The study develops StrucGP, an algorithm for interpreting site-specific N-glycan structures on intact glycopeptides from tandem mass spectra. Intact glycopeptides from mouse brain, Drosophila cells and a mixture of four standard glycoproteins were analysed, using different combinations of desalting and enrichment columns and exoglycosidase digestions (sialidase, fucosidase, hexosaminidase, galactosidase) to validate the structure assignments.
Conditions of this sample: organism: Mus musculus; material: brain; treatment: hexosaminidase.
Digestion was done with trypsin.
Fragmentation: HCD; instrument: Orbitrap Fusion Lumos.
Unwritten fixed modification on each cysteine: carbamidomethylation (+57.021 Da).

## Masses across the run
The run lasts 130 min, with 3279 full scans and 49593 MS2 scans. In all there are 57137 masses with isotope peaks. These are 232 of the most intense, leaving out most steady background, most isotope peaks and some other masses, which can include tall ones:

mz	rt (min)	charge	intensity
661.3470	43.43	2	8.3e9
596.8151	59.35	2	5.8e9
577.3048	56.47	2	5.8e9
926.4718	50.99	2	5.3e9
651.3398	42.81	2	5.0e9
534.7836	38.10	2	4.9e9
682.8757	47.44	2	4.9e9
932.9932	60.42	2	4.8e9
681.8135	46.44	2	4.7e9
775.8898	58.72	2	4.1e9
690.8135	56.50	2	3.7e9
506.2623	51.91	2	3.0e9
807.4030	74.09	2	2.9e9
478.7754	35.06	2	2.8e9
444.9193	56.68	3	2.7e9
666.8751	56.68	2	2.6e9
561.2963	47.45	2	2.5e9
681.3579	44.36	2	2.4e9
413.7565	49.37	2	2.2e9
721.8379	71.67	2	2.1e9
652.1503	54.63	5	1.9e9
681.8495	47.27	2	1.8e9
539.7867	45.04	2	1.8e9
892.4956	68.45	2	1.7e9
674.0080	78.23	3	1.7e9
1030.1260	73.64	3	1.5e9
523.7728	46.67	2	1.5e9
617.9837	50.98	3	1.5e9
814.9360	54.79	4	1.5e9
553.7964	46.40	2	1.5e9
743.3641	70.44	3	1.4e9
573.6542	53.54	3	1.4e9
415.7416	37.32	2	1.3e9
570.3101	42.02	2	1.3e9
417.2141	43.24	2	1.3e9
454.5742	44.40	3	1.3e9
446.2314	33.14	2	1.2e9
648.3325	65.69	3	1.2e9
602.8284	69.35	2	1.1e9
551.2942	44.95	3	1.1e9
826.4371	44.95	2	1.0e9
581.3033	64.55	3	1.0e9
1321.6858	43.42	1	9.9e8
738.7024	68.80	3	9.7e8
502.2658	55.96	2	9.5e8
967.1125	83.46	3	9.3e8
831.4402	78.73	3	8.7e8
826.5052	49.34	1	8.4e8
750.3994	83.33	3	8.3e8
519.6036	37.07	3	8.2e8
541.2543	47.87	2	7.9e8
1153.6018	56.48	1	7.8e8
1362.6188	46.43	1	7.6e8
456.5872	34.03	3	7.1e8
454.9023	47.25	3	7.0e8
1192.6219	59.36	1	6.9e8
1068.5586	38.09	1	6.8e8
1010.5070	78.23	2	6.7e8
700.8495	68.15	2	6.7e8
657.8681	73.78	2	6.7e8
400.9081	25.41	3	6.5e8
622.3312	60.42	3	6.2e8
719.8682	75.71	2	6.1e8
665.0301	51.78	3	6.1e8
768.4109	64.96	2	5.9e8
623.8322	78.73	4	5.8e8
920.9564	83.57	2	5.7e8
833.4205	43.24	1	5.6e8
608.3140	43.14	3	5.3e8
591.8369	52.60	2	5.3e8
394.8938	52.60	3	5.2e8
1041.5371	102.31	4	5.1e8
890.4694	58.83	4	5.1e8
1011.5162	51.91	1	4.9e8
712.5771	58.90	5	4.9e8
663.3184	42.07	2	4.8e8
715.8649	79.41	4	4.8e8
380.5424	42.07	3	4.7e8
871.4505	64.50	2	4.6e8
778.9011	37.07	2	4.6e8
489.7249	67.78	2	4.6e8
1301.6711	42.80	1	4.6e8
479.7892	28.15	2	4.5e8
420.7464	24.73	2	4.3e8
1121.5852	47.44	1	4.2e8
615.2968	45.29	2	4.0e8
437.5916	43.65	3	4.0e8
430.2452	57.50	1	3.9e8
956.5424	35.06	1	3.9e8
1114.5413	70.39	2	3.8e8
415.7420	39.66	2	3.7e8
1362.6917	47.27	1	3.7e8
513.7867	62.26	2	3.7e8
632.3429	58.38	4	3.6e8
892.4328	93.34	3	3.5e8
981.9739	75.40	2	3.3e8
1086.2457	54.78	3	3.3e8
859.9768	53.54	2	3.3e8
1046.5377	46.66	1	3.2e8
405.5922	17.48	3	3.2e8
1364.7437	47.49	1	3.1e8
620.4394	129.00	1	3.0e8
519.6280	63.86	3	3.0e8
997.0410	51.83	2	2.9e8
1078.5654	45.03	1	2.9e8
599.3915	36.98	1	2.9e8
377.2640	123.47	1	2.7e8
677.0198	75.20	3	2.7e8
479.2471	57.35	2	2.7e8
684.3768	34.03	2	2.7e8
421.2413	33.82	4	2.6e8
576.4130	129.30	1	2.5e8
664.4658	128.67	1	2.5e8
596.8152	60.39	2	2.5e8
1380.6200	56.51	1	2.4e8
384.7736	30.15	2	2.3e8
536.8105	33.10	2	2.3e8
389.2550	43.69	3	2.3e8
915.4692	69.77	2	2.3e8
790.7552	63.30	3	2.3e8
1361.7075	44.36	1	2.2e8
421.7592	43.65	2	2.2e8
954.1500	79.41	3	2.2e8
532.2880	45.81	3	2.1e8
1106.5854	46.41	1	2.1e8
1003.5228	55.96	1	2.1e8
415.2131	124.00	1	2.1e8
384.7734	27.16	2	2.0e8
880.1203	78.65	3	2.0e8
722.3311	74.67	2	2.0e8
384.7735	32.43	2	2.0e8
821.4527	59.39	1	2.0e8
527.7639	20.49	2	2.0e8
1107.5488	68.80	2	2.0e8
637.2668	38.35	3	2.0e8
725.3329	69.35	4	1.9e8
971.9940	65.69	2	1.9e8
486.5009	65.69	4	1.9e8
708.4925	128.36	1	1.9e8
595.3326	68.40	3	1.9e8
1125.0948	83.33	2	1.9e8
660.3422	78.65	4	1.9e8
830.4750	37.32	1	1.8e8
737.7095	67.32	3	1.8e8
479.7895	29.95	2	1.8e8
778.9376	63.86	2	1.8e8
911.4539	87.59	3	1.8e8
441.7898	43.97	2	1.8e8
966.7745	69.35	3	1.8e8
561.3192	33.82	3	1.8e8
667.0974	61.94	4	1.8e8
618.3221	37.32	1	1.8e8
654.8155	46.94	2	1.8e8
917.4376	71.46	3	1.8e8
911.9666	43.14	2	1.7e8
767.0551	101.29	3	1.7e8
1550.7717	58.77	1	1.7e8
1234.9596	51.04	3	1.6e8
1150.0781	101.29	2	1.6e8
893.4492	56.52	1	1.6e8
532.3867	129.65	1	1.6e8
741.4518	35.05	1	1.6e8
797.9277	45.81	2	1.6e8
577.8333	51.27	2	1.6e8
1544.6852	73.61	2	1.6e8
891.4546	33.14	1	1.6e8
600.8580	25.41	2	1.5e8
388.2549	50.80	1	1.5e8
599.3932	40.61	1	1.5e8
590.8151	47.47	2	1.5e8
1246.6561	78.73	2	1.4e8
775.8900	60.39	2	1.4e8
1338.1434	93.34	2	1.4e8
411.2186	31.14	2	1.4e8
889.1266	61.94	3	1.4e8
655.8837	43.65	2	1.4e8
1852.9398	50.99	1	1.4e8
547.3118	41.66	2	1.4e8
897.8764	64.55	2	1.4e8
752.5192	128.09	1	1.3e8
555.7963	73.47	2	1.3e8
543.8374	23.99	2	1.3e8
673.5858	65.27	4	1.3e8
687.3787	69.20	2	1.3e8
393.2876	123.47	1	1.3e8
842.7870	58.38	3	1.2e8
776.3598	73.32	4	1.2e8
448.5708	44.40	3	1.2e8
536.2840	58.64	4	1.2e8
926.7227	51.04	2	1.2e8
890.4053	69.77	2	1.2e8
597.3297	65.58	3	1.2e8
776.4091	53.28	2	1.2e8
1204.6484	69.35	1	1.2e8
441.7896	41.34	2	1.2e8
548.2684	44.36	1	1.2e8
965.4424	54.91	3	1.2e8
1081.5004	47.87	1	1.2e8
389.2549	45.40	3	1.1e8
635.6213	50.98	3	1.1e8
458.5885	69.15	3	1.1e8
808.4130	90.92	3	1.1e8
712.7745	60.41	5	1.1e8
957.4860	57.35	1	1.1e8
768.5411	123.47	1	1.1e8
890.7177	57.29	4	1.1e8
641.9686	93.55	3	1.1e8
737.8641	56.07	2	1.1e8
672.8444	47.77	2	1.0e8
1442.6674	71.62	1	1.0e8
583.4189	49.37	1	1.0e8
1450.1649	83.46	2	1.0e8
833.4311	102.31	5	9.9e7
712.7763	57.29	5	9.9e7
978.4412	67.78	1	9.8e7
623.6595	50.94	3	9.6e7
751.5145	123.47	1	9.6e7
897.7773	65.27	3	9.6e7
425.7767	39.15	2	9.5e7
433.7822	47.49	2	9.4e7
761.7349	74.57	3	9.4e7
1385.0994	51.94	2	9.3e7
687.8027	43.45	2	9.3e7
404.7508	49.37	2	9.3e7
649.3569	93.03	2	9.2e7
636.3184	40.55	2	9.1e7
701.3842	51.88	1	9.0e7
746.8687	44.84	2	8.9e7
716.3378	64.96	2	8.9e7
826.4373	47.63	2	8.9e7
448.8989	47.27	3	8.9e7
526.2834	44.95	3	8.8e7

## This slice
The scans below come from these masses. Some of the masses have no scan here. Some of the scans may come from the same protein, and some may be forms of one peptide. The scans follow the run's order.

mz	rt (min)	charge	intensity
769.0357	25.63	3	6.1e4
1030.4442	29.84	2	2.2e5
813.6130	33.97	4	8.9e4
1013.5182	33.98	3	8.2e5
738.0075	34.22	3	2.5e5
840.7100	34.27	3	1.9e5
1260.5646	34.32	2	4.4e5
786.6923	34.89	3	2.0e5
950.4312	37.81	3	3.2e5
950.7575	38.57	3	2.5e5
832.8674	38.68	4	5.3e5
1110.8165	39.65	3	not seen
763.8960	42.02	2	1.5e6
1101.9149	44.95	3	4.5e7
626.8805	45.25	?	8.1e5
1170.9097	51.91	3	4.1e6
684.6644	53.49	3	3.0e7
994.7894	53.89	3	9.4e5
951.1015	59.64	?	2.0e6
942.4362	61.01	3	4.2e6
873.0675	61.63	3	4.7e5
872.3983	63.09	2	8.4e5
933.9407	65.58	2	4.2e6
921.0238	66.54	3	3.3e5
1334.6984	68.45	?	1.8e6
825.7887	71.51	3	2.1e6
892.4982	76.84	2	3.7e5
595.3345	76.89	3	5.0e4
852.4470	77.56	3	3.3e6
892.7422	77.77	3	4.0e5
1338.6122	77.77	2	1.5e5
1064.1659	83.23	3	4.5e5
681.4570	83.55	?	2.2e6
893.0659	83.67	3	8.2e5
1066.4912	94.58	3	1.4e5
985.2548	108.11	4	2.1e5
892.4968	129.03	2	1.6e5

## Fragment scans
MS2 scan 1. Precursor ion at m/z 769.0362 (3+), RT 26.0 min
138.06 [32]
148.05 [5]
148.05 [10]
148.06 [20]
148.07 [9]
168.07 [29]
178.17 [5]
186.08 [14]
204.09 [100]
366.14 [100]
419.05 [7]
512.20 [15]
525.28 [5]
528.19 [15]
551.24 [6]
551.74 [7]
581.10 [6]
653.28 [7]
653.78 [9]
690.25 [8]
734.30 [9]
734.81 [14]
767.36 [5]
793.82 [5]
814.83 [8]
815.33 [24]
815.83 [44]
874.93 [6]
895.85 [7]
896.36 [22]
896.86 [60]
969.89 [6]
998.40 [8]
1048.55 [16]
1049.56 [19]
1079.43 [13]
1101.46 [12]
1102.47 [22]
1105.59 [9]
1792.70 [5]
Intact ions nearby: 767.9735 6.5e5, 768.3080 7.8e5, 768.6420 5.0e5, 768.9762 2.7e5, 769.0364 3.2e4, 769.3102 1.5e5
Fragment annotation:
  767.36 y13++
Rank 1: SQN(+0.98)QVTIPSQDQEHGHKENK, 0.15; or SQ(+0.98)NQVTIPSQDQEHGHKENK, 0.15; or SQNQ(+0.98)VTIPSQDQEHGHKENK, 0.05
Too few site-determining ions to place the modification firmly.

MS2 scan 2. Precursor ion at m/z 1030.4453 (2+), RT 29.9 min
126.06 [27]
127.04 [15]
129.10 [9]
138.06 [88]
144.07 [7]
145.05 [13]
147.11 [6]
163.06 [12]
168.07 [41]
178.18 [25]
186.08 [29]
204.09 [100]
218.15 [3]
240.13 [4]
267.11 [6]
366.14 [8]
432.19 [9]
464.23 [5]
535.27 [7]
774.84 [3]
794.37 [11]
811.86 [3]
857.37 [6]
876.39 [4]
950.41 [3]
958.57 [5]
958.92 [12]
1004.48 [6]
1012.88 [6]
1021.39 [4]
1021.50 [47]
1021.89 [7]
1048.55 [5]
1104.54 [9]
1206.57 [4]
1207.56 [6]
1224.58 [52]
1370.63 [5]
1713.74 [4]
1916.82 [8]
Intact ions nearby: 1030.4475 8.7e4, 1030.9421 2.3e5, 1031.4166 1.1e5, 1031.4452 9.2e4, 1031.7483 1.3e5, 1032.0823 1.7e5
Fragment annotation:
  147.11 y1 +K
  464.23 y4 +TSE
  535.27 y5 +A
  794.37 y7 +CV
  129.10 y1-H2O
  857.37 b8-H2O
  138.06 oxonium HexNAc fragment
  144.07 oxonium HexNAc fragment
  168.07 oxonium HexNAc-2H2O
  186.08 oxonium HexNAc-H2O
  204.09 oxonium HexNAc
  366.14 oxonium HexHexNAc
  876.39 Y4++
  1021.50 Y0
  1224.58 Y1
  1370.63 Y1+Fuc
  432.19 int(CVAT)
Rank 1: N(+1038.38)ICVATSEK, 0.90

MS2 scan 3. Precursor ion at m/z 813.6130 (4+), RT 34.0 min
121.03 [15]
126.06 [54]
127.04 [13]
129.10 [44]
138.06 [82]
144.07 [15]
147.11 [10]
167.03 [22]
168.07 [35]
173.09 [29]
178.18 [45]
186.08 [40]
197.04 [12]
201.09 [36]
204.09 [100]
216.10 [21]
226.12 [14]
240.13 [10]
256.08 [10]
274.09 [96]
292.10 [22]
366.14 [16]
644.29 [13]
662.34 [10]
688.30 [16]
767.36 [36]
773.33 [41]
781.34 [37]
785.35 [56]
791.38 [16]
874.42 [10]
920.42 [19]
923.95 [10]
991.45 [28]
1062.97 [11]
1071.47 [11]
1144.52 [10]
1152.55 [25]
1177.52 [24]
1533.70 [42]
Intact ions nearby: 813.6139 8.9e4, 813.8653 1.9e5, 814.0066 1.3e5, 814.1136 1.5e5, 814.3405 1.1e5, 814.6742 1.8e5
Fragment annotation: -
Rank 1: no peptide assigned

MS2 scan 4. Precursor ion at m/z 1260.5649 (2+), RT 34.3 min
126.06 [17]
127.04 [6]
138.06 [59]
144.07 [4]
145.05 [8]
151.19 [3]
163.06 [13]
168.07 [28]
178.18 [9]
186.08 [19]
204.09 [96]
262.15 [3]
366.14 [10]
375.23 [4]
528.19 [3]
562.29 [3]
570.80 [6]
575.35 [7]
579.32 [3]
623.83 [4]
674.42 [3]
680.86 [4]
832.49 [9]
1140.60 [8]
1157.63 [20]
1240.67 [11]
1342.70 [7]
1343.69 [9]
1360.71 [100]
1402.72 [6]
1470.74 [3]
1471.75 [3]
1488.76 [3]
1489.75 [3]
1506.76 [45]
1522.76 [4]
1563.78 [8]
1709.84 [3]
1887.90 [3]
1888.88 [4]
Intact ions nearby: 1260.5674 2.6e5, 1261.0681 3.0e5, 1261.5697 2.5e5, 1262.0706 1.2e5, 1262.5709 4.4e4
Fragment annotation:
  262.15 y2 +SR
  375.23 y3 +I
  575.35 y5 +TV
  674.42 y6 +V
  832.49 y8 +GT
  138.06 oxonium HexNAc fragment
  144.07 oxonium HexNAc fragment
  168.07 oxonium HexNAc-2H2O
  186.08 oxonium HexNAc-H2O
  204.09 oxonium HexNAc
  366.14 oxonium HexHexNAc
  528.19 oxonium Hex2HexNAc
  579.32 Y0++
  680.86 Y1++
  1157.63 Y0
  1360.71 Y1
  1506.76 Y1+Fuc
  1563.78 Y2
  1709.84 Y2+Fuc
  1887.90 Y4
Rank 1: NPN(+1362.48)GTVTVISR, 0.90

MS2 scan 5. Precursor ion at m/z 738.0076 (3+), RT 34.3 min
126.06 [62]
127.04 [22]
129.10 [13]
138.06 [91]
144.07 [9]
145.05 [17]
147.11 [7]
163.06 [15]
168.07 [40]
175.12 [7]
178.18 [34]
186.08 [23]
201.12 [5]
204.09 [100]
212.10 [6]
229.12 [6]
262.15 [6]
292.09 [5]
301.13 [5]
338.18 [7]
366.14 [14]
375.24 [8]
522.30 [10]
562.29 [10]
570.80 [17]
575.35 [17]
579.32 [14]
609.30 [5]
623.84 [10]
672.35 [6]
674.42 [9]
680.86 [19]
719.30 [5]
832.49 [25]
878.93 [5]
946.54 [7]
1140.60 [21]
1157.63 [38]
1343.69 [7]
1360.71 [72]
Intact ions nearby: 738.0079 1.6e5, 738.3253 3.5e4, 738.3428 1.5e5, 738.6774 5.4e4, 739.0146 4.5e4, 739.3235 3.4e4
Fragment annotation:
  175.12 y1 +R
  262.15 y2 +S
  375.24 y3 +I
  575.35 y5 +TV
  674.42 y6 +V
  832.49 y8 +GT
  946.54 y9 +N
  522.30 y10++ +P
  212.10 b2 +NP
  138.06 oxonium HexNAc fragment
  144.07 oxonium HexNAc fragment
  168.07 oxonium HexNAc-2H2O
  186.08 oxonium HexNAc-H2O
  204.09 oxonium HexNAc
  366.14 oxonium HexHexNAc
  579.32 Y0++
  680.86 Y1++
  1157.63 Y0
  1360.71 Y1
  201.12 int(TV)
Rank 1: NPN(+1054.37)GTVTVISR, 0.90

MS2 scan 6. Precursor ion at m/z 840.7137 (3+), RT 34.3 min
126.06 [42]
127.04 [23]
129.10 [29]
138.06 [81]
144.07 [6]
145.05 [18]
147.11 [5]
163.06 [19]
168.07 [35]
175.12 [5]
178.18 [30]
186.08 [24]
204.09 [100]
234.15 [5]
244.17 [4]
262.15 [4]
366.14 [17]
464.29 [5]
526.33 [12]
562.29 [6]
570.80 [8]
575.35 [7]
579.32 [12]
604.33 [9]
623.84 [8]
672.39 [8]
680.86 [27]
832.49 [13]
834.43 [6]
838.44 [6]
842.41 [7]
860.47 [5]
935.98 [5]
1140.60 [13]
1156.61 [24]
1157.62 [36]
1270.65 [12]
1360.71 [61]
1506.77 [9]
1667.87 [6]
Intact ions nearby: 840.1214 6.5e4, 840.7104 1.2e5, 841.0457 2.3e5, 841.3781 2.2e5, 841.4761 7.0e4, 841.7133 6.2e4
Fragment annotation:
  175.12 y1 +R
  262.15 y2 +S
  575.35 y5 +TVI
  832.49 y8 +GTV
  138.06 oxonium HexNAc fragment
  144.07 oxonium HexNAc fragment
  168.07 oxonium HexNAc-2H2O
  186.08 oxonium HexNAc-H2O
  204.09 oxonium HexNAc
  366.14 oxonium HexHexNAc
  579.32 Y0++
  680.86 Y1++
  1157.62 Y0
  1360.71 Y1
  1506.77 Y1+Fuc
Rank 1: NPNGTVTVISR with an N-glycan of about 1362 Da, composition not settled, 0.90

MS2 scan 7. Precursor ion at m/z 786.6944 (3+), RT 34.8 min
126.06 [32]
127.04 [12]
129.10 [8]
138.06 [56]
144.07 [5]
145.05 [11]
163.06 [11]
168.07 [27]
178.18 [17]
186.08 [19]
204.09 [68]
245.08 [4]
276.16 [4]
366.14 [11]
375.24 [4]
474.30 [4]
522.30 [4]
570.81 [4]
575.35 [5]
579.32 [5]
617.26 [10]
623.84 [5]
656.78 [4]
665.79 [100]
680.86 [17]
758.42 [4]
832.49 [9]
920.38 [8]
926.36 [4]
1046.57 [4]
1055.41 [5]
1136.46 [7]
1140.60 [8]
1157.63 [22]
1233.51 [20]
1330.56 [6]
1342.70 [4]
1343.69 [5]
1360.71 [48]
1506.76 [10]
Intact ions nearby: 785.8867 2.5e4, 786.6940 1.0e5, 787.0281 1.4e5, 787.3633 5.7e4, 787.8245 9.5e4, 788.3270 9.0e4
Fragment annotation:
  375.24 y3 +ISR
  474.30 y4 +V
  575.35 y5 +T
  832.49 y8 +GTV
  522.30 y10++ +PN
  138.06 oxonium HexNAc fragment
  144.07 oxonium HexNAc fragment
  168.07 oxonium HexNAc-2H2O
  186.08 oxonium HexNAc-H2O
  204.09 oxonium HexNAc
  366.14 oxonium HexHexNAc
  579.32 Y0++
  680.86 Y1++
  1157.63 Y0
  1360.71 Y1
  1506.76 Y1+Fuc
Rank 1: NPN(+1200.43)GTVTVISR, 0.90

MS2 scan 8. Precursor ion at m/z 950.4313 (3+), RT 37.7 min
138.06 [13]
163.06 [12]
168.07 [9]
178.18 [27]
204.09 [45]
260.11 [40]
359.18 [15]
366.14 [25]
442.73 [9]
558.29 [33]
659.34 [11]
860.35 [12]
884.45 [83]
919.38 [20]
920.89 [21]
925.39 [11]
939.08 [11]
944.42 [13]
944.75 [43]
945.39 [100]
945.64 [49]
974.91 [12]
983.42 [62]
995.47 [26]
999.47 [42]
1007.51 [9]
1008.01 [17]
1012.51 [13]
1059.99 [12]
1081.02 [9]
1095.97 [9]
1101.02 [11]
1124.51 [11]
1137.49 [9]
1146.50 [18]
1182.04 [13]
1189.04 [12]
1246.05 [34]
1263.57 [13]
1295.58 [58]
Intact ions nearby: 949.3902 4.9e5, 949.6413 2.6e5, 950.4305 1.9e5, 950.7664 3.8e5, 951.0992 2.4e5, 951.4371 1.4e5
Fragment annotation:
  558.29 y5
  659.34 y6 +T
  884.45 y8 +PQ
  442.73 y8++
  1012.51 y9 +Q
  995.47 y17++
  1059.99 y18++ +E
  1124.51 y19++ +E
  1246.05 y21++ +DQ
  1295.58 y22++ +V
  260.11 b2 +MQ
  359.18 b3 +V
  860.35 b7
  919.38 b15++
  983.42 b16++ +Q
  1095.97 b18++ +PQ
  1146.50 b19++ +T
  974.91 b16-NH3++
  1137.49 b19-H2O++
  944.42 prec-H2O+++
  944.75 prec-NH3+++
Rank 1: MQVDQEEPHTEEQQQQPQTPAENK, 0.90

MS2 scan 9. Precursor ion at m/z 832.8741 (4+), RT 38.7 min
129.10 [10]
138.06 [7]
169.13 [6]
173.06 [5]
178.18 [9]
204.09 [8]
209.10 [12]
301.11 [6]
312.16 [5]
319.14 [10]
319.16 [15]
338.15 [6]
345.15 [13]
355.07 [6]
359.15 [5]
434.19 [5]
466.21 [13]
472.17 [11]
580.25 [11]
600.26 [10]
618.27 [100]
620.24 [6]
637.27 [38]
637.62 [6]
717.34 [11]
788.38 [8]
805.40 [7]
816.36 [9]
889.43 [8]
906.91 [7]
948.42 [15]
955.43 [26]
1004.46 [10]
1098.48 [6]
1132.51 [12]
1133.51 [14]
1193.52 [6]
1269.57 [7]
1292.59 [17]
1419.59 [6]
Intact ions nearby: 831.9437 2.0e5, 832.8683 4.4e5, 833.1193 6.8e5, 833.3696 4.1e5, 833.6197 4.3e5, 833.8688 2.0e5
Fragment annotation:
  319.16 y3 +GDK
  434.19 y4 +D
  618.27 y6 +PS
  717.34 y7 +V
  788.38 y8 +A
  889.43 y9 +T
  1004.46 y10 +D
  1132.51 y12 +GA
  1269.57 y13 +H
  906.91 y19++
  955.43 y20++ +P
  1098.48 y23++ +GDN
  209.10 b2 +HA
  338.15 b3 +E
  466.21 b4 +Q
  580.25 b5 +N
  637.27 b6 +G
  319.14 b6++
  948.42 b9 +PVD
  1133.51 b11 +GQ
  1419.59 b14 +GDN
  129.10 y1-H2O
  600.26 y6-H2O
  620.24 b6-NH3
  359.15 b7-NH3++
  816.36 b8-NH3
  173.06 int(DG)
  301.11 int(DGQ)
  312.16 int(PVD)
  472.17 int(PSDGD)
Rank 1: HAEQNGPVDGQGDNPGSQAAEHGADTAVPSDGDK, 0.90

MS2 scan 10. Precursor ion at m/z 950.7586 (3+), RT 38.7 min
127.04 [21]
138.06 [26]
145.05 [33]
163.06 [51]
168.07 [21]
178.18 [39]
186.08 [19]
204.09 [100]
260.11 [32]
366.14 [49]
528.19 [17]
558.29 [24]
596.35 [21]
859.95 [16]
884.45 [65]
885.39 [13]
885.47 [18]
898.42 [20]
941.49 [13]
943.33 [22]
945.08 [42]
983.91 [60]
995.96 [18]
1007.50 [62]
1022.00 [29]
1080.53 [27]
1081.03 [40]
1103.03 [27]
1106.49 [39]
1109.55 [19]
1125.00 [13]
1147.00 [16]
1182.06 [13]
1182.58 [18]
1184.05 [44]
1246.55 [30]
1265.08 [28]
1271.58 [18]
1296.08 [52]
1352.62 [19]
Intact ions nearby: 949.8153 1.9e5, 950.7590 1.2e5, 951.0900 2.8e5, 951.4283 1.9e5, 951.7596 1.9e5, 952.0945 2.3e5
Fragment annotation:
  558.29 y5
  884.45 y8 +PQT
  995.96 y17++
  1125.00 y19++ +EE
  1246.55 y21++ +DQ
  1296.08 y22++ +V
  260.11 b2 +MQ
  983.91 b16++
  1147.00 b19++ +PQT
  945.08 prec-NH3+++
Rank 1: MQVDQEEPHTEEQQ(+0.98)QQPQTPAENK, 0.25; or MQVDQEEPHTEEQ(+0.98)QQQPQTPAENK, 0.25; or MQVDQEEPHTEEQQQQ(+0.98)PQTPAENK, 0.20; or MQVDQEEPHTEEQQQ(+0.98)QPQTPAENK, 0.15
Too few site-determining ions to place the modification firmly.

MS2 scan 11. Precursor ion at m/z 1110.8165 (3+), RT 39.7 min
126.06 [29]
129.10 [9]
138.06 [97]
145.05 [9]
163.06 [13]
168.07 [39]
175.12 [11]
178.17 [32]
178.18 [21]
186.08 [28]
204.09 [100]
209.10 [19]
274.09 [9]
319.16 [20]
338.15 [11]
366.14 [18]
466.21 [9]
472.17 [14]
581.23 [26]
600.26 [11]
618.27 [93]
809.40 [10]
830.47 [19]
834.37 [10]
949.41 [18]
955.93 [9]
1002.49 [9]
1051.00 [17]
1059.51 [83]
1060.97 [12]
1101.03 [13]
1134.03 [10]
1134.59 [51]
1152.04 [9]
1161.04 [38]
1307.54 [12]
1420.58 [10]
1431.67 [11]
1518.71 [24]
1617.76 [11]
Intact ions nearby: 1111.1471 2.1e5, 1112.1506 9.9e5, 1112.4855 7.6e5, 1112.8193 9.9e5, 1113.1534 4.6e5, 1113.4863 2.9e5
Fragment annotation:
  319.16 y3 +GDK
  618.27 y6 +PSD
  209.10 b2 +HA
  338.15 b3 +E
  466.21 b4 +Q
  581.23 b5 +N(+0.98)
  834.37 b8 +GPV
  949.41 b9 +D
  1420.58 b14
  129.10 y1-H2O
  600.26 y6-H2O
  472.17 int(PSDGD)
Rank 1: HAEQN(+0.98)GPVDGQGDNPGSQAAEHGADTAVPSDGDK with an M+1 precursor, 0.65; or HAEQN(+0.98)GPVDGQGDNPGSQ(+0.98)AAEHGADTAVPSDGDK, 0.20
The extra dalton could be deamidation or an isotope peak.

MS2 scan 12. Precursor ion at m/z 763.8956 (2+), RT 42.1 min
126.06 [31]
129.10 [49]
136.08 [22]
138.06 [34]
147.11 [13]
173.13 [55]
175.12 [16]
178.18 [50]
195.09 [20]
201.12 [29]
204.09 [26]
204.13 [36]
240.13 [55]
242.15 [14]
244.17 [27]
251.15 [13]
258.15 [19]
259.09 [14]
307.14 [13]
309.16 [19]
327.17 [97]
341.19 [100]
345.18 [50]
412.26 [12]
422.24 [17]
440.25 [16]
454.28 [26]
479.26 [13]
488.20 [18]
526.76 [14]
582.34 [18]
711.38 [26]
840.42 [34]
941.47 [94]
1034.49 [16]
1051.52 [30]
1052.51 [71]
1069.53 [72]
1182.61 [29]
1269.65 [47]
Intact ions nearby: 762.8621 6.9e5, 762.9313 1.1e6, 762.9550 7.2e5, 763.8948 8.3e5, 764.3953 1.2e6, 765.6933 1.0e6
Fragment annotation:
  147.11 y1 +K
  204.13 y2 +G
  341.19 y3 +H
  454.28 y4 +I
  582.34 y5 +Q
  711.38 y6 +E
  840.42 y7 +E
  941.47 y8 +T
  1069.53 y9 +Q
  1182.61 y10 +I
  1269.65 y11 +S
  258.15 b3 +GSI
  345.18 b4 +S
  129.10 y1-H2O
  1051.52 y9-H2O
  1052.51 y9-NH3
  526.76 y9-NH3++
  240.13 b3-H2O
  327.17 b4-H2O
  440.25 b5-H2O
  173.13 int(SI-CO)
  195.09 int(HG)
  201.12 int(SI)
  242.15 int(IQ)
  251.15 int(IH)
  259.09 int(EE)
  488.20 int(QTEE)
Rank 1: GSISIQTEEQIHGK, 0.99

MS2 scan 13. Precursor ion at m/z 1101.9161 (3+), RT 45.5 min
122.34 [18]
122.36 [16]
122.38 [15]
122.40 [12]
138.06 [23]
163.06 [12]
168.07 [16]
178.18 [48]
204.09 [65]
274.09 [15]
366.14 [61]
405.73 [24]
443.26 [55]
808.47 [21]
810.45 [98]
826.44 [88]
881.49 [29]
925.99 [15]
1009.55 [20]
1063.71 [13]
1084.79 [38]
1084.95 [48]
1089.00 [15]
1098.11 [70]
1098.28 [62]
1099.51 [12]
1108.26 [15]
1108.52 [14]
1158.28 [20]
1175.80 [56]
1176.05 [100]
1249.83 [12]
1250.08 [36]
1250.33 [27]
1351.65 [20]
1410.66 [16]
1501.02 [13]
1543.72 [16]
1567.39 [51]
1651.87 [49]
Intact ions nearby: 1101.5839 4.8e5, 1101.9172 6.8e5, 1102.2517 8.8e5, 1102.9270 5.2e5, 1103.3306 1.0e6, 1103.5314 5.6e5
Fragment annotation: -
Rank 1: no reliable match

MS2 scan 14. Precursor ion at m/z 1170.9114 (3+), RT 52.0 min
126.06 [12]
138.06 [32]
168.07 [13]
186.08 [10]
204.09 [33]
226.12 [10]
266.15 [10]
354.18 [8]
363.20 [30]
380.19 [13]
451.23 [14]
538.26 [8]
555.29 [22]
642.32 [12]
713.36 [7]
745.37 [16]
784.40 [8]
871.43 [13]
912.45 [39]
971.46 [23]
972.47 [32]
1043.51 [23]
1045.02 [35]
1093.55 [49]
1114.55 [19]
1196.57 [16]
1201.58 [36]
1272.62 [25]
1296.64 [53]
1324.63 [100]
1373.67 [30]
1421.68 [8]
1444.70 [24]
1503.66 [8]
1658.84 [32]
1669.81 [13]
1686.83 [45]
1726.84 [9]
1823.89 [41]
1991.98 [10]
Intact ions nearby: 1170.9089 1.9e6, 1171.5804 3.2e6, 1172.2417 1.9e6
Fragment annotation:
  1093.55 y9
  1421.68 y13
  1669.81 b14
  1045.02 b18++
  1823.89 y17-NH3
  912.45 y17-NH3++
Rank 1: RPPGVLHCTTKFCDYGKAAGAEEYAQQEVVK with an M+1 precursor, 0.50

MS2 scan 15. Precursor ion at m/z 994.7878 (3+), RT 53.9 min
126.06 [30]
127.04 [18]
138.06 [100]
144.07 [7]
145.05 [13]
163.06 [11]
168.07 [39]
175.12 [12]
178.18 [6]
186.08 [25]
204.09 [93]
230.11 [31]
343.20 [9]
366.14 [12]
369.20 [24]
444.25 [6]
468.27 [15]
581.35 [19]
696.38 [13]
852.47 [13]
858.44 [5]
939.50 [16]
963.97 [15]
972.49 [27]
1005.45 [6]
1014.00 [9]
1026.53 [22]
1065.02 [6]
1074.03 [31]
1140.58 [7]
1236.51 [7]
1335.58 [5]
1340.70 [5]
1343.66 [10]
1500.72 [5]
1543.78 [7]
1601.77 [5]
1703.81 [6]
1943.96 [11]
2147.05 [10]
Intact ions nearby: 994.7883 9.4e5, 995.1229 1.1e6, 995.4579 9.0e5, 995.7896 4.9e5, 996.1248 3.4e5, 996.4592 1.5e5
Fragment annotation:
  175.12 y1 +R
  369.20 y3 +GH
  468.27 y4 +V
  581.35 y5 +I
  696.38 y6 +D
  852.47 y8 +GV
  939.50 y9 +S
  1026.53 y10 +S
  1140.58 y11 +N
  1340.70 y13 +SL
  1500.72 y14 +C
  1601.77 y15 +T
  230.11 b2 +TQ
  343.20 b3 +L
  444.25 b4 +T
  138.06 oxonium HexNAc fragment
  144.07 oxonium HexNAc fragment
  168.07 oxonium HexNAc-2H2O
  186.08 oxonium HexNAc-H2O
  204.09 oxonium HexNAc
  366.14 oxonium HexHexNAc
  972.49 Y0++
  1074.03 Y1++
  1943.96 Y0
  2147.05 Y1
Rank 1: TQLTCSLNSSGVDIVGHR carrying about 1038 Da of N-glycan of unsettled composition, 0.90

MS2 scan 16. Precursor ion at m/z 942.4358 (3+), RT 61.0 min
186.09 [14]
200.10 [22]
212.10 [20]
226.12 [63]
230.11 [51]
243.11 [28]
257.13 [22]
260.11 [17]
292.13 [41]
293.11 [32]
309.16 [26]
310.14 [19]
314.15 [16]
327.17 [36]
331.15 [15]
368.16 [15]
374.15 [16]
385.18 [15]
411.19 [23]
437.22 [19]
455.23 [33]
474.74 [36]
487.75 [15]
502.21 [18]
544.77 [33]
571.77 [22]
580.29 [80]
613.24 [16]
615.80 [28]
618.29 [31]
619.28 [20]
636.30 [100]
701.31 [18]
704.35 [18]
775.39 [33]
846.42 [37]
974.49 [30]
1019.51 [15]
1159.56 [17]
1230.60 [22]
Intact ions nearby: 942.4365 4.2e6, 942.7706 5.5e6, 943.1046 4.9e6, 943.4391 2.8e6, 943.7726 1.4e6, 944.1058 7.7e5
Fragment annotation:
  474.74 y9++
  571.77 y11++ +PP
  212.10 b3 +GPG
  618.29 y5-NH3
  309.16 y5-H2O++
  437.22 y8-H2O++
Rank 1: GPGCFSAEFETEGDKAPPGQAGAM(+15.99)ELR, 0.45; or GGGAAWGVHECQPCNPEPCPKGFRR with an M+1 precursor, 0.15
More than one sequence is compatible with the scan.

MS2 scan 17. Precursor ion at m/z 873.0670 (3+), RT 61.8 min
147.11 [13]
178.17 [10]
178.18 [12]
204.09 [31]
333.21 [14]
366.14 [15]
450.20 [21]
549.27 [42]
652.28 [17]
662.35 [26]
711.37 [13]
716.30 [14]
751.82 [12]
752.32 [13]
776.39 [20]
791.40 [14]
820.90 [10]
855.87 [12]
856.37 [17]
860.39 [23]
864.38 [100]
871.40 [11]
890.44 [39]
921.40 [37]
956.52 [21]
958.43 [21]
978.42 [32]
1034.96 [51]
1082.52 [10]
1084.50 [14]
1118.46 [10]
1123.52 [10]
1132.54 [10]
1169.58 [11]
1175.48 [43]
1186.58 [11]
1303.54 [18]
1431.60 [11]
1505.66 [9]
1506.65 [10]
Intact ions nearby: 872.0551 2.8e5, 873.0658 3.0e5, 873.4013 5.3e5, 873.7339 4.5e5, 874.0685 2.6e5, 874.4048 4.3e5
Fragment annotation:
  147.11 y1 +K
  333.21 y3 +SV
  711.37 y7
  871.40 y8 +C
  958.43 y9 +S
  1118.46 y10 +C
  1175.48 y11 +G
  1303.54 y12 +Q
  652.28 y12++
  1431.60 y13 +Q
  716.30 y13++
  751.82 y14++ +A
  864.38 y16++ +PQ
  921.40 y17++ +N
  978.42 y18++ +N
  1034.96 y19++ +L
  1084.50 y20++ +V
  450.20 b4
  549.27 b5 +V
  662.35 b6 +L
  776.39 b7 +N
  890.44 b8 +N
  1186.58 b11 +PQA
  855.87 y16-NH3++
  752.32 y14++ 13C
  856.37 y16-NH3++ 13C
Rank 1: SSFQVLNNPQAQQGCSCGSSFSVK, 0.99

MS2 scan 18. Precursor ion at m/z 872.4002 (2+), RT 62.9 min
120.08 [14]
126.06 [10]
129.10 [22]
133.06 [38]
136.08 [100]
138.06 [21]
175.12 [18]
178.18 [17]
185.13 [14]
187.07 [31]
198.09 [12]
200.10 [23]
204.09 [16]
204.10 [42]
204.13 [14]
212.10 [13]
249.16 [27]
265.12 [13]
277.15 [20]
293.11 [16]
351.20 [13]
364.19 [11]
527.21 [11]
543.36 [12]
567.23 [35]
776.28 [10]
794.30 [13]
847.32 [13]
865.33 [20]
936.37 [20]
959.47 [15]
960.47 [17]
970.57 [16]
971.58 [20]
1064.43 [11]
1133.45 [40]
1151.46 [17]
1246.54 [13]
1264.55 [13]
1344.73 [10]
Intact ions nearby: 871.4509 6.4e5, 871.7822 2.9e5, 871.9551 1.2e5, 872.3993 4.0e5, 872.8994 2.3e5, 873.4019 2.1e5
Fragment annotation:
  133.06 y1 +N
  204.10 y2 +A
  293.11 b2 +YE
  794.30 b9
  865.33 b10 +A
  936.37 b11 +A
  1064.43 b12 +Q
  1151.46 b13 +S
  1264.55 b14 +L
  187.07 y2-NH3
  776.28 b9-H2O
  847.32 b10-H2O
  1133.45 b13-H2O
  1246.54 b14-H2O
  265.12 a2
  185.13 int(IA)
  200.10 int(AQ)
  249.16 int(LY-CO)
  277.15 int(LY)
  364.19 int(SLY)
  136.08 imm Y
Rank 1: YEGSGDGGAAAQSLYIAN, 0.99

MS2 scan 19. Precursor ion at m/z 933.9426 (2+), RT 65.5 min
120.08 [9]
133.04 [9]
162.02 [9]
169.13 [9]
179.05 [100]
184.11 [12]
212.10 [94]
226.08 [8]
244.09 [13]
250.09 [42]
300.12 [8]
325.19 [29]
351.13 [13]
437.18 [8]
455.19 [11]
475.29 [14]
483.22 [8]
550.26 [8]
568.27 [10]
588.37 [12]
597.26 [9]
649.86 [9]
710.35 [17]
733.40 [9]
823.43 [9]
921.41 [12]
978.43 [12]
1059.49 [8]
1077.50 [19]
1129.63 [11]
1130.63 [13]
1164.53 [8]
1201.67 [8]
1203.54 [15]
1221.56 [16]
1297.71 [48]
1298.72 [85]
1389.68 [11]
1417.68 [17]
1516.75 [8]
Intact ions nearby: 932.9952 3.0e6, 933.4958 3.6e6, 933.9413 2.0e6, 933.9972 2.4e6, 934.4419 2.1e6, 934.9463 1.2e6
Fragment annotation:
  179.05 y1 +C
  250.09 y2 +A
  351.13 y3 +T
  921.41 b8
  978.43 b9 +G
  1077.50 b10 +V
  1164.53 b11 +S
  1221.56 b12 +G
  1417.68 b14 +PV
  1516.75 b15 +V
  300.12 b3-H2O
  1059.49 b10-H2O
  1203.54 b12-H2O
  1389.68 a14
  120.08 imm F
  133.04 imm C(cam)
Rank 1: ESTFGYVHGVSGPVVTAC, 0.99

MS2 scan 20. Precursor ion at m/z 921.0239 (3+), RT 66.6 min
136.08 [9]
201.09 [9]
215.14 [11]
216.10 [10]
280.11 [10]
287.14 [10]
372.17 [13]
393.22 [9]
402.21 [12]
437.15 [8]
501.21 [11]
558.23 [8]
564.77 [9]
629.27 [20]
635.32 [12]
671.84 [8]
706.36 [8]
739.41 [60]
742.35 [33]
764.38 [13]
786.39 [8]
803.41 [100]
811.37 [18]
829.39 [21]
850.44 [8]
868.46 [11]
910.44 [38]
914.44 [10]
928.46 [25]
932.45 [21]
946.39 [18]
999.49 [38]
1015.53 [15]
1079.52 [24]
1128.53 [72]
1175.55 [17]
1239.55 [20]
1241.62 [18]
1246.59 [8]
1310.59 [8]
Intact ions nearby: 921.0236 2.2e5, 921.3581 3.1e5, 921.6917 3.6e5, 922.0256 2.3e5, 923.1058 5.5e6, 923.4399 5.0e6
Fragment annotation:
  946.39 y7
  136.08 imm Y
Rank 1: (+42.01)-MDHYDSQQTNDYM(+15.99)QPEEDWDR, 0.55; or (+42.01)-M(+15.99)DHYDSQQTNDYMQPEEDWDR, 0.05
Too few site-determining ions to place the modification firmly.

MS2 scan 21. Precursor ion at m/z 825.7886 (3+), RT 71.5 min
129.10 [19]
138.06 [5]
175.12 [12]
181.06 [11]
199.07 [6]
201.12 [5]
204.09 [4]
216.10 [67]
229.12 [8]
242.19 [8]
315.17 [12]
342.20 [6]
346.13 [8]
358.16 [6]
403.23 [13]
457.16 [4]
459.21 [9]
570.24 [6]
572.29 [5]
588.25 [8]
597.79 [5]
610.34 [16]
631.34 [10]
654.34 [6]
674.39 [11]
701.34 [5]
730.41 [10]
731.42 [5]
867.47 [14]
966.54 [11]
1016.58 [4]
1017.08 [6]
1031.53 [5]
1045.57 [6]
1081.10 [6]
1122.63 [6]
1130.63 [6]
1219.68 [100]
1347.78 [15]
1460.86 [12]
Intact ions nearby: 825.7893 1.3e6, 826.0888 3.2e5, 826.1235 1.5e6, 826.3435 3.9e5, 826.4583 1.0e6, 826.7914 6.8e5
Fragment annotation:
  175.12 y1 +R
  403.23 y3 +ID
  631.34 y5 +ID
  730.41 y6 +V
  867.47 y7 +H
  966.54 y8 +V
  1122.63 y10 +GV
  1219.68 y11 +P
  610.34 y11++
  1347.78 y12 +K
  674.39 y12++
  1460.86 y13 +L
  1016.58 y18++
  1081.10 y19++ +E
  1130.63 y20++ +V
  216.10 b2 +SQ
  315.17 b3 +V
  199.07 b2-NH3
  201.12 int(VE-CO)
  229.12 int(VE)
  242.19 int(LK)
  342.20 int(DLI)
  346.13 int(TED)
  358.16 int(EDL)
  459.21 int(VETE)
  1017.08 y18++ 13C
Rank 1: SQVETEDLILKPGVVHVIDIDR, 0.99

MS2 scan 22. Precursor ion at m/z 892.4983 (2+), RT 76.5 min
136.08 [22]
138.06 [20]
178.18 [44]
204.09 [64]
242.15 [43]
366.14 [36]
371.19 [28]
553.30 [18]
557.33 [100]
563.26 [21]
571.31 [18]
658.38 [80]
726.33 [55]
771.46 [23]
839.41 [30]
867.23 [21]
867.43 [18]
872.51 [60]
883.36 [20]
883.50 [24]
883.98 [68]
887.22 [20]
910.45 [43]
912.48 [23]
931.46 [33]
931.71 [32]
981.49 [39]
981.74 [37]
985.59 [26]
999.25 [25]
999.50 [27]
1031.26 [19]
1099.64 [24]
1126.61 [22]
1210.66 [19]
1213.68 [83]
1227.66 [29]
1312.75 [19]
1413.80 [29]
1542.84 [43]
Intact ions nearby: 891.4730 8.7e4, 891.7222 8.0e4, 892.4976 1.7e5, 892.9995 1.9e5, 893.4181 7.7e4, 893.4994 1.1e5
Fragment annotation:
  985.59 y9
  1099.64 y10 +N
  1413.80 y13 +NLS
  1542.84 y14 +E
  242.15 b2 +LQ
  371.19 b3 +E
  1126.61 b10
  883.50 prec-H2O++
  883.98 prec-NH3++
Rank 1: LQENLSNAKKNLANAR, 0.90

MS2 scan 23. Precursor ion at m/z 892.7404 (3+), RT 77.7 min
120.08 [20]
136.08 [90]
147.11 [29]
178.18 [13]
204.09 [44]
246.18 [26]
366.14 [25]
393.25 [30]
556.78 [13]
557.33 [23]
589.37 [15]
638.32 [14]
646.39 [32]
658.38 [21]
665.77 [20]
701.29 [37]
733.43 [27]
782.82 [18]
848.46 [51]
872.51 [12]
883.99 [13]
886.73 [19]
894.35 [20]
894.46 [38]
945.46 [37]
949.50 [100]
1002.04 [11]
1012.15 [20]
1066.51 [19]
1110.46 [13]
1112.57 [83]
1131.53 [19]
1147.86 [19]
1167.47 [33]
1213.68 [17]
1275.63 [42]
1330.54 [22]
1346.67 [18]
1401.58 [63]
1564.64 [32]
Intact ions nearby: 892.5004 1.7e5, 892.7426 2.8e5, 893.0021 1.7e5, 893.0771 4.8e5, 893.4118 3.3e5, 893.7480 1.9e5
Fragment annotation:
  147.11 y1 +K
  246.18 y2 +V
  393.25 y3 +F
  589.37 y5 +PV
  646.39 y6 +G
  733.43 y7 +S
  848.46 y8 +D
  949.50 y9 +T
  1112.57 y10 +Y
  556.78 y10++
  1275.63 y11 +Y
  638.32 y11++
  1346.67 y12 +A
  1110.46 b12
  1167.47 b13 +G
  1330.54 b14 +Y
  1401.58 b15 +A
  1564.64 b16 +Y
  886.73 prec-H2O+++
  120.08 imm F
  136.08 imm Y
Rank 1: AFGSSGGGCISEGYAYYTDSGPVFVK, 0.99

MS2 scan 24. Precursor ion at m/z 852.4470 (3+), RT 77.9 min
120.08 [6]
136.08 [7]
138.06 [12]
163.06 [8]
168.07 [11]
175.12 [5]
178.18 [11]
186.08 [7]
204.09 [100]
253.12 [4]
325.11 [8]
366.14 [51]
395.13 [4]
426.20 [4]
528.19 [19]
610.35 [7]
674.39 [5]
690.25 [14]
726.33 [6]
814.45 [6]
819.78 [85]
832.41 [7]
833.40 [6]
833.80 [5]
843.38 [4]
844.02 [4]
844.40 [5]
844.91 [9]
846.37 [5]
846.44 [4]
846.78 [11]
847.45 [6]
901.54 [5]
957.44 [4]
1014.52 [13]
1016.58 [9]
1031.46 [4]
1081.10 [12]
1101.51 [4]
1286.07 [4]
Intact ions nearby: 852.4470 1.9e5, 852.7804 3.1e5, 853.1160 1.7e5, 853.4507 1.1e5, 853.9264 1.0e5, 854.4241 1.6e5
Compared with scan 21, the neutral mass is about 79.98 Da heavier. Shared peaks include that scan's y1, y11++, y12++, y18++ and y19++. Moved by the same mass: that scan's b3 to 395.13.
Fragment annotation:
  175.12 y1 +R
  610.35 y11++
  674.39 y12++ +K
  844.02 y15++ +LIL
  901.54 y16++ +D
  1016.58 y18++ +TE
  1081.10 y19++ +E
  395.13 b3 +S(+79.97)QV
  426.20 b4-H3PO4
  819.78 prec-H3PO4+++
  846.44 prec-H2O+++
  846.78 prec-NH3+++
Rank 1: S(+79.97)QVETEDLILKPGVVHVIDIDR, 0.90

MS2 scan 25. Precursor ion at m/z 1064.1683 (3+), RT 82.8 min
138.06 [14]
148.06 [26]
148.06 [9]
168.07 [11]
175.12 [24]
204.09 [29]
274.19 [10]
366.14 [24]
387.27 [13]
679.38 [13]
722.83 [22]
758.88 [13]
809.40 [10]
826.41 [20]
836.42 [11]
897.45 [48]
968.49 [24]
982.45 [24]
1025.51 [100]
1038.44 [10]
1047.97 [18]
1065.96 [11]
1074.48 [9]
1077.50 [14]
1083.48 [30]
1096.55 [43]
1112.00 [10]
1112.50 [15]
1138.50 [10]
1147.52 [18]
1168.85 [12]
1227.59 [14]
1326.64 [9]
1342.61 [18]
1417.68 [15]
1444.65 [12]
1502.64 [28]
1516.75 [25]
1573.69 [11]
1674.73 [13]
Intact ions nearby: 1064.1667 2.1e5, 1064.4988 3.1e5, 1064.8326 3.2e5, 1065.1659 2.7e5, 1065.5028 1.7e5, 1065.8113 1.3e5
Compared with scan 19, this peptide measures about 1323.61 Da heavier. The peaks in common include scan 19's b10, b14 and b15. Shifted by that mass: scan 19's y1 to 1502.64 (y13 here), y2 to 1573.69 (y14 here), y3 to 1674.73 (y15 here).
Fragment annotation:
  175.12 y1 +R
  274.19 y2 +V
  387.27 y3 +L
  679.38 y5 +YE
  826.41 y6 +M(+15.99)
  897.45 y7 +A
  968.49 y8 +A
  1025.51 y9 +G
  1096.55 y10 +A
  1227.59 y11 +M
  1342.61 y12 +D
  1502.64 y13 +C
  1573.69 y14 +A
  1674.73 y15 +T
  1077.50 b10
  1417.68 b14
  1516.75 b15 +V
  758.88 b15++
  809.40 b16++ +T
  982.45 b19++ +ACD
  1047.97 b20++ +M
  1083.48 b21++ +A
  1112.00 b22++ +G
  1147.52 b23++ +A
  1074.48 b21-H2O++
  1138.50 b23-H2O++
  1112.50 b22++ 13C
Rank 1: ESTFGYVHGVSGPVVTACDMAGAAM(+15.99)YELVR, 0.99

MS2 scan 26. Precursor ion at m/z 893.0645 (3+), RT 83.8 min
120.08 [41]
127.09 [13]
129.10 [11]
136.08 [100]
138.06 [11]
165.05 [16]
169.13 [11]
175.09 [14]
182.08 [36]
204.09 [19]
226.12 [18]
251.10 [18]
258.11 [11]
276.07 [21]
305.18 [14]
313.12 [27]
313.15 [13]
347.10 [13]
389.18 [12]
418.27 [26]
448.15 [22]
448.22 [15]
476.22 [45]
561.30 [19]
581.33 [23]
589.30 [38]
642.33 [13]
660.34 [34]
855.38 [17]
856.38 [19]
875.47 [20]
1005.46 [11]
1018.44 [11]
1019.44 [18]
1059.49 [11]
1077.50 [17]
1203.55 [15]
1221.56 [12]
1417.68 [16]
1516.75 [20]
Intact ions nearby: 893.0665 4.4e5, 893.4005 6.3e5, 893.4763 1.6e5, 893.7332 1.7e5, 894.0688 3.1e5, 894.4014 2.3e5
Relative to scan 19, the neutral mass is about 810.30 Da heavier. Recurring here: scan 19's b10, b12, b14 and b15.
Fragment annotation:
  182.08 y1 +Y
  313.12 y2 +M
  1077.50 b10
  1221.56 b12 +SG
  1417.68 b14 +PV
  1516.75 b15 +V
  1059.49 b10-H2O
  1203.55 b12-H2O
  347.10 int(ACD)
  448.15 int(TACD)
  120.08 imm F
  136.08 imm Y
Rank 1: ESTFGYVHGVSGPVVTACDMAGAAMY, 0.60

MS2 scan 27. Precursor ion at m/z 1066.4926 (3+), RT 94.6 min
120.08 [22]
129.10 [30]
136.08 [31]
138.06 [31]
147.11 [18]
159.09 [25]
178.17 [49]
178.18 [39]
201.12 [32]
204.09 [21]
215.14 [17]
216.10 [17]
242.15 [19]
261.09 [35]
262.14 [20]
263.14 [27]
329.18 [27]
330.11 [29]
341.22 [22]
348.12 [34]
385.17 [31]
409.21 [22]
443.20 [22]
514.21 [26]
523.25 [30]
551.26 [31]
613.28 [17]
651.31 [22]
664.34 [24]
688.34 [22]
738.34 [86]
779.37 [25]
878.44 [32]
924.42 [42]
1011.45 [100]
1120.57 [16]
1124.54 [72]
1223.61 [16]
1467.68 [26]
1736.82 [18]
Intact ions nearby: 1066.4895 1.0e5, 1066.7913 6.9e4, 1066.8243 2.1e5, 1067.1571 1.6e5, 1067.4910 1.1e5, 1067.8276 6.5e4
Fragment annotation:
  147.11 y1 +K
  262.14 y2 +D
  409.21 y3 +F
  523.25 y4 +N
  651.31 y5 +Q
  738.34 y6 +S
  924.42 y7 +W
  1011.45 y8 +S
  1124.54 y9 +L
  1223.61 y10 +V
  1467.68 y12 +DE
  1736.82 y15 +PTA
  261.09 b2 +ME
  348.12 b3 +S
  688.34 b6 +IQV
  129.10 y1-H2O
  330.11 b3-H2O
  443.20 b4-H2O
  201.12 int(SI)
  216.10 int(SQ)
  242.15 int(IQ)
  329.18 int(SIQ)
  341.22 int(IQV)
  385.17 int(PTAD)
  514.21 int(PTADE)
  613.28 int(PTADEV)
  120.08 imm F
  159.09 imm W
Rank 1: MESIQVLEECQNPTADEVLSWSQNFDK, 0.99

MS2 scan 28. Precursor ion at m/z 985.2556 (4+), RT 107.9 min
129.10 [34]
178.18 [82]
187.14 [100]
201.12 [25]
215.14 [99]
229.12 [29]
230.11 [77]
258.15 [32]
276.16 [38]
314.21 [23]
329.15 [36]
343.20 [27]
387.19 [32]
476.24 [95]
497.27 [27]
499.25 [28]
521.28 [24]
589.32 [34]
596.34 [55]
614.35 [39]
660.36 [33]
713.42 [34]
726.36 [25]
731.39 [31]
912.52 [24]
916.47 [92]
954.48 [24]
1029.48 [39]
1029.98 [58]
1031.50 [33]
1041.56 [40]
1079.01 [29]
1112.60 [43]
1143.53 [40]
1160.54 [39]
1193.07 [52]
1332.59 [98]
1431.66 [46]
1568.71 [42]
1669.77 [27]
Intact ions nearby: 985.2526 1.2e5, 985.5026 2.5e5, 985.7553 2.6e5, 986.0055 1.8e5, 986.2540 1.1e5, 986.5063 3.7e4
Fragment annotation: -
Rank 1: not identified

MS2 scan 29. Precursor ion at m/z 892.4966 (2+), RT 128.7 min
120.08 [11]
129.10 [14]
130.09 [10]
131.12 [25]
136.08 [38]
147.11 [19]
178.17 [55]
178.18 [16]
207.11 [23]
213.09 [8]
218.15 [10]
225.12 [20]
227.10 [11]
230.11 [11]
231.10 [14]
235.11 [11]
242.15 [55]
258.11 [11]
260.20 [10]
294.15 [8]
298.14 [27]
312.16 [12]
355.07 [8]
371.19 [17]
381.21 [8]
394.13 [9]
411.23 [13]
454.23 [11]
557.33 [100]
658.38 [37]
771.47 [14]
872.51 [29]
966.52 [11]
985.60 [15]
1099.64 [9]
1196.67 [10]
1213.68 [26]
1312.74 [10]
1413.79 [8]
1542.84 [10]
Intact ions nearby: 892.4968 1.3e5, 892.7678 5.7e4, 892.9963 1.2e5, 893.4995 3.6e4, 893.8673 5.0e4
Same precursor as scan 22, but 52 min later. Recurring here: scan 22's b2, b3, y9, y10, y13 and y14.
Fragment annotation:
  985.60 y9
  1099.64 y10 +N
  1413.79 y13 +NLS
  1542.84 y14 +E
  242.15 b2 +LQ
  371.19 b3 +E
  225.12 b2-NH3
Rank 1: LQENLSNAKKNLANAR, 0.90

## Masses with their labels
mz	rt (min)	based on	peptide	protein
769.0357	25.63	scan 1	SQN(+0.98)QVTIPSQDQEHGHKENK (only a guess)	SEMG2, if the peptide is right
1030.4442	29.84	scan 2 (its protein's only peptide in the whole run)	N(+1038.38)ICVATSEK	Grm2 (rests on one peptide)
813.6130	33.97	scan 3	unassigned	-
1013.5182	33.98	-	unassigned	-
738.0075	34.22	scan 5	NPN(+1054.37)GTVTVISR	Nectin1
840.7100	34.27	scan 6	NPNGTVTVISR plus an N-glycan near 1362 Da; its composition is open	Nectin1
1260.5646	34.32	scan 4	NPN(+1362.48)GTVTVISR	Nectin1
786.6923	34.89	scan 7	NPN(+1200.43)GTVTVISR	Nectin1
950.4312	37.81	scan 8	MQVDQEEPHTEEQQQQPQTPAENK	Hspa4
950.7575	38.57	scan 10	MQVDQEEPHTEEQQ(+0.98)QQPQTPAENK (site uncertain)	Hspa4
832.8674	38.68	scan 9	HAEQNGPVDGQGDNPGSQAAEHGADTAVPSDGDK	Hspa4
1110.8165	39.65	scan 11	HAEQN(+0.98)GPVDGQGDNPGSQAAEHGADTAVPSDGDK with an M+1 precursor (uncertain)	Hspa4
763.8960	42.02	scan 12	GSISIQTEEQIHGK	SEMG2
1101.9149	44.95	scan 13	unassigned	-
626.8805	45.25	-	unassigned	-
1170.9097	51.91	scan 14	RPPGVLHCTTKFCDYGKAAGAEEYAQQEVVK with an M+1 precursor (only a guess)	Cnp, if the peptide is right
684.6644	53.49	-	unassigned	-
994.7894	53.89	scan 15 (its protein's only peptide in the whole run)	TQLTCSLNSSGVDIVGHR with an N-glycan of about 1038 Da, composition not settled	Bsg (rests on one peptide)
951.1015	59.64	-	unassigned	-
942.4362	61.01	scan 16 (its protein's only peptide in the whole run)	GPGCFSAEFETEGDKAPPGQAGAM(+15.99)ELR (only a guess)	MXRA8, if the peptide is right (rests on one peptide)
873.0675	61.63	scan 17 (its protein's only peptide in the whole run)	SSFQVLNNPQAQQGCSCGSSFSVK	Isca2 (rests on one peptide)
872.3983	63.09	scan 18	YEGSGDGGAAAQSLYIAN	Aldoc
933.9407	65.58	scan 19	ESTFGYVHGVSGPVVTAC	Atp6v1a
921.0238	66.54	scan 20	(+42.01)-MDHYDSQQTNDYM(+15.99)QPEEDWDR (uncertain)	Actn1, if the peptide is right
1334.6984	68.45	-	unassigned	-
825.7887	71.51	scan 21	SQVETEDLILKPGVVHVIDIDR	Aqp4
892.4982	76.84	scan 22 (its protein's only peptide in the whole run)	LQENLSNAKKNLANAR	Uncharacterized protein (Q3UE27) (rests on one peptide)
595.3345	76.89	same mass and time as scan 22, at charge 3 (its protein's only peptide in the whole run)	LQENLSNAKKNLANAR	Uncharacterized protein (Q3UE27) (rests on one peptide)
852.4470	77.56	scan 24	S(+79.97)QVETEDLILKPGVVHVIDIDR	Aqp4
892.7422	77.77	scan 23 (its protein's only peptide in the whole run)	AFGSSGGGCISEGYAYYTDSGPVFVK	Fn3k (rests on one peptide)
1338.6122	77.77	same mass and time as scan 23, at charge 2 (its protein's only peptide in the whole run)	AFGSSGGGCISEGYAYYTDSGPVFVK	Fn3k (rests on one peptide)
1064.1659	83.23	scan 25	ESTFGYVHGVSGPVVTACDMAGAAM(+15.99)YELVR	Atp6v1a
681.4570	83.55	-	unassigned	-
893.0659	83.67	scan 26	ESTFGYVHGVSGPVVTACDMAGAAMY (uncertain)	Atp6v1a, if the peptide is right
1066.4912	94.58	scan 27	MESIQVLEECQNPTADEVLSWSQNFDK	Rgs17
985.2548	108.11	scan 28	unassigned	-
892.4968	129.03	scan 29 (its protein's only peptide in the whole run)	LQENLSNAKKNLANAR	Uncharacterized protein (Q3UE27) (rests on one peptide)

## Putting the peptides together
- Scans 8, 9, 10 and 11: 2 peptides of Heat shock 70 kDa protein 4 (Hspa4, Q61316). These scans cover residues 522-545 and 800-833 of its 841 residues.
- Scans 19 and 25: 2 peptides of V-type proton ATPase catalytic subunit A (Atp6v1a, P50516). These scans cover residues 15-44 of its 617 residues. Scan 26 may belong here too.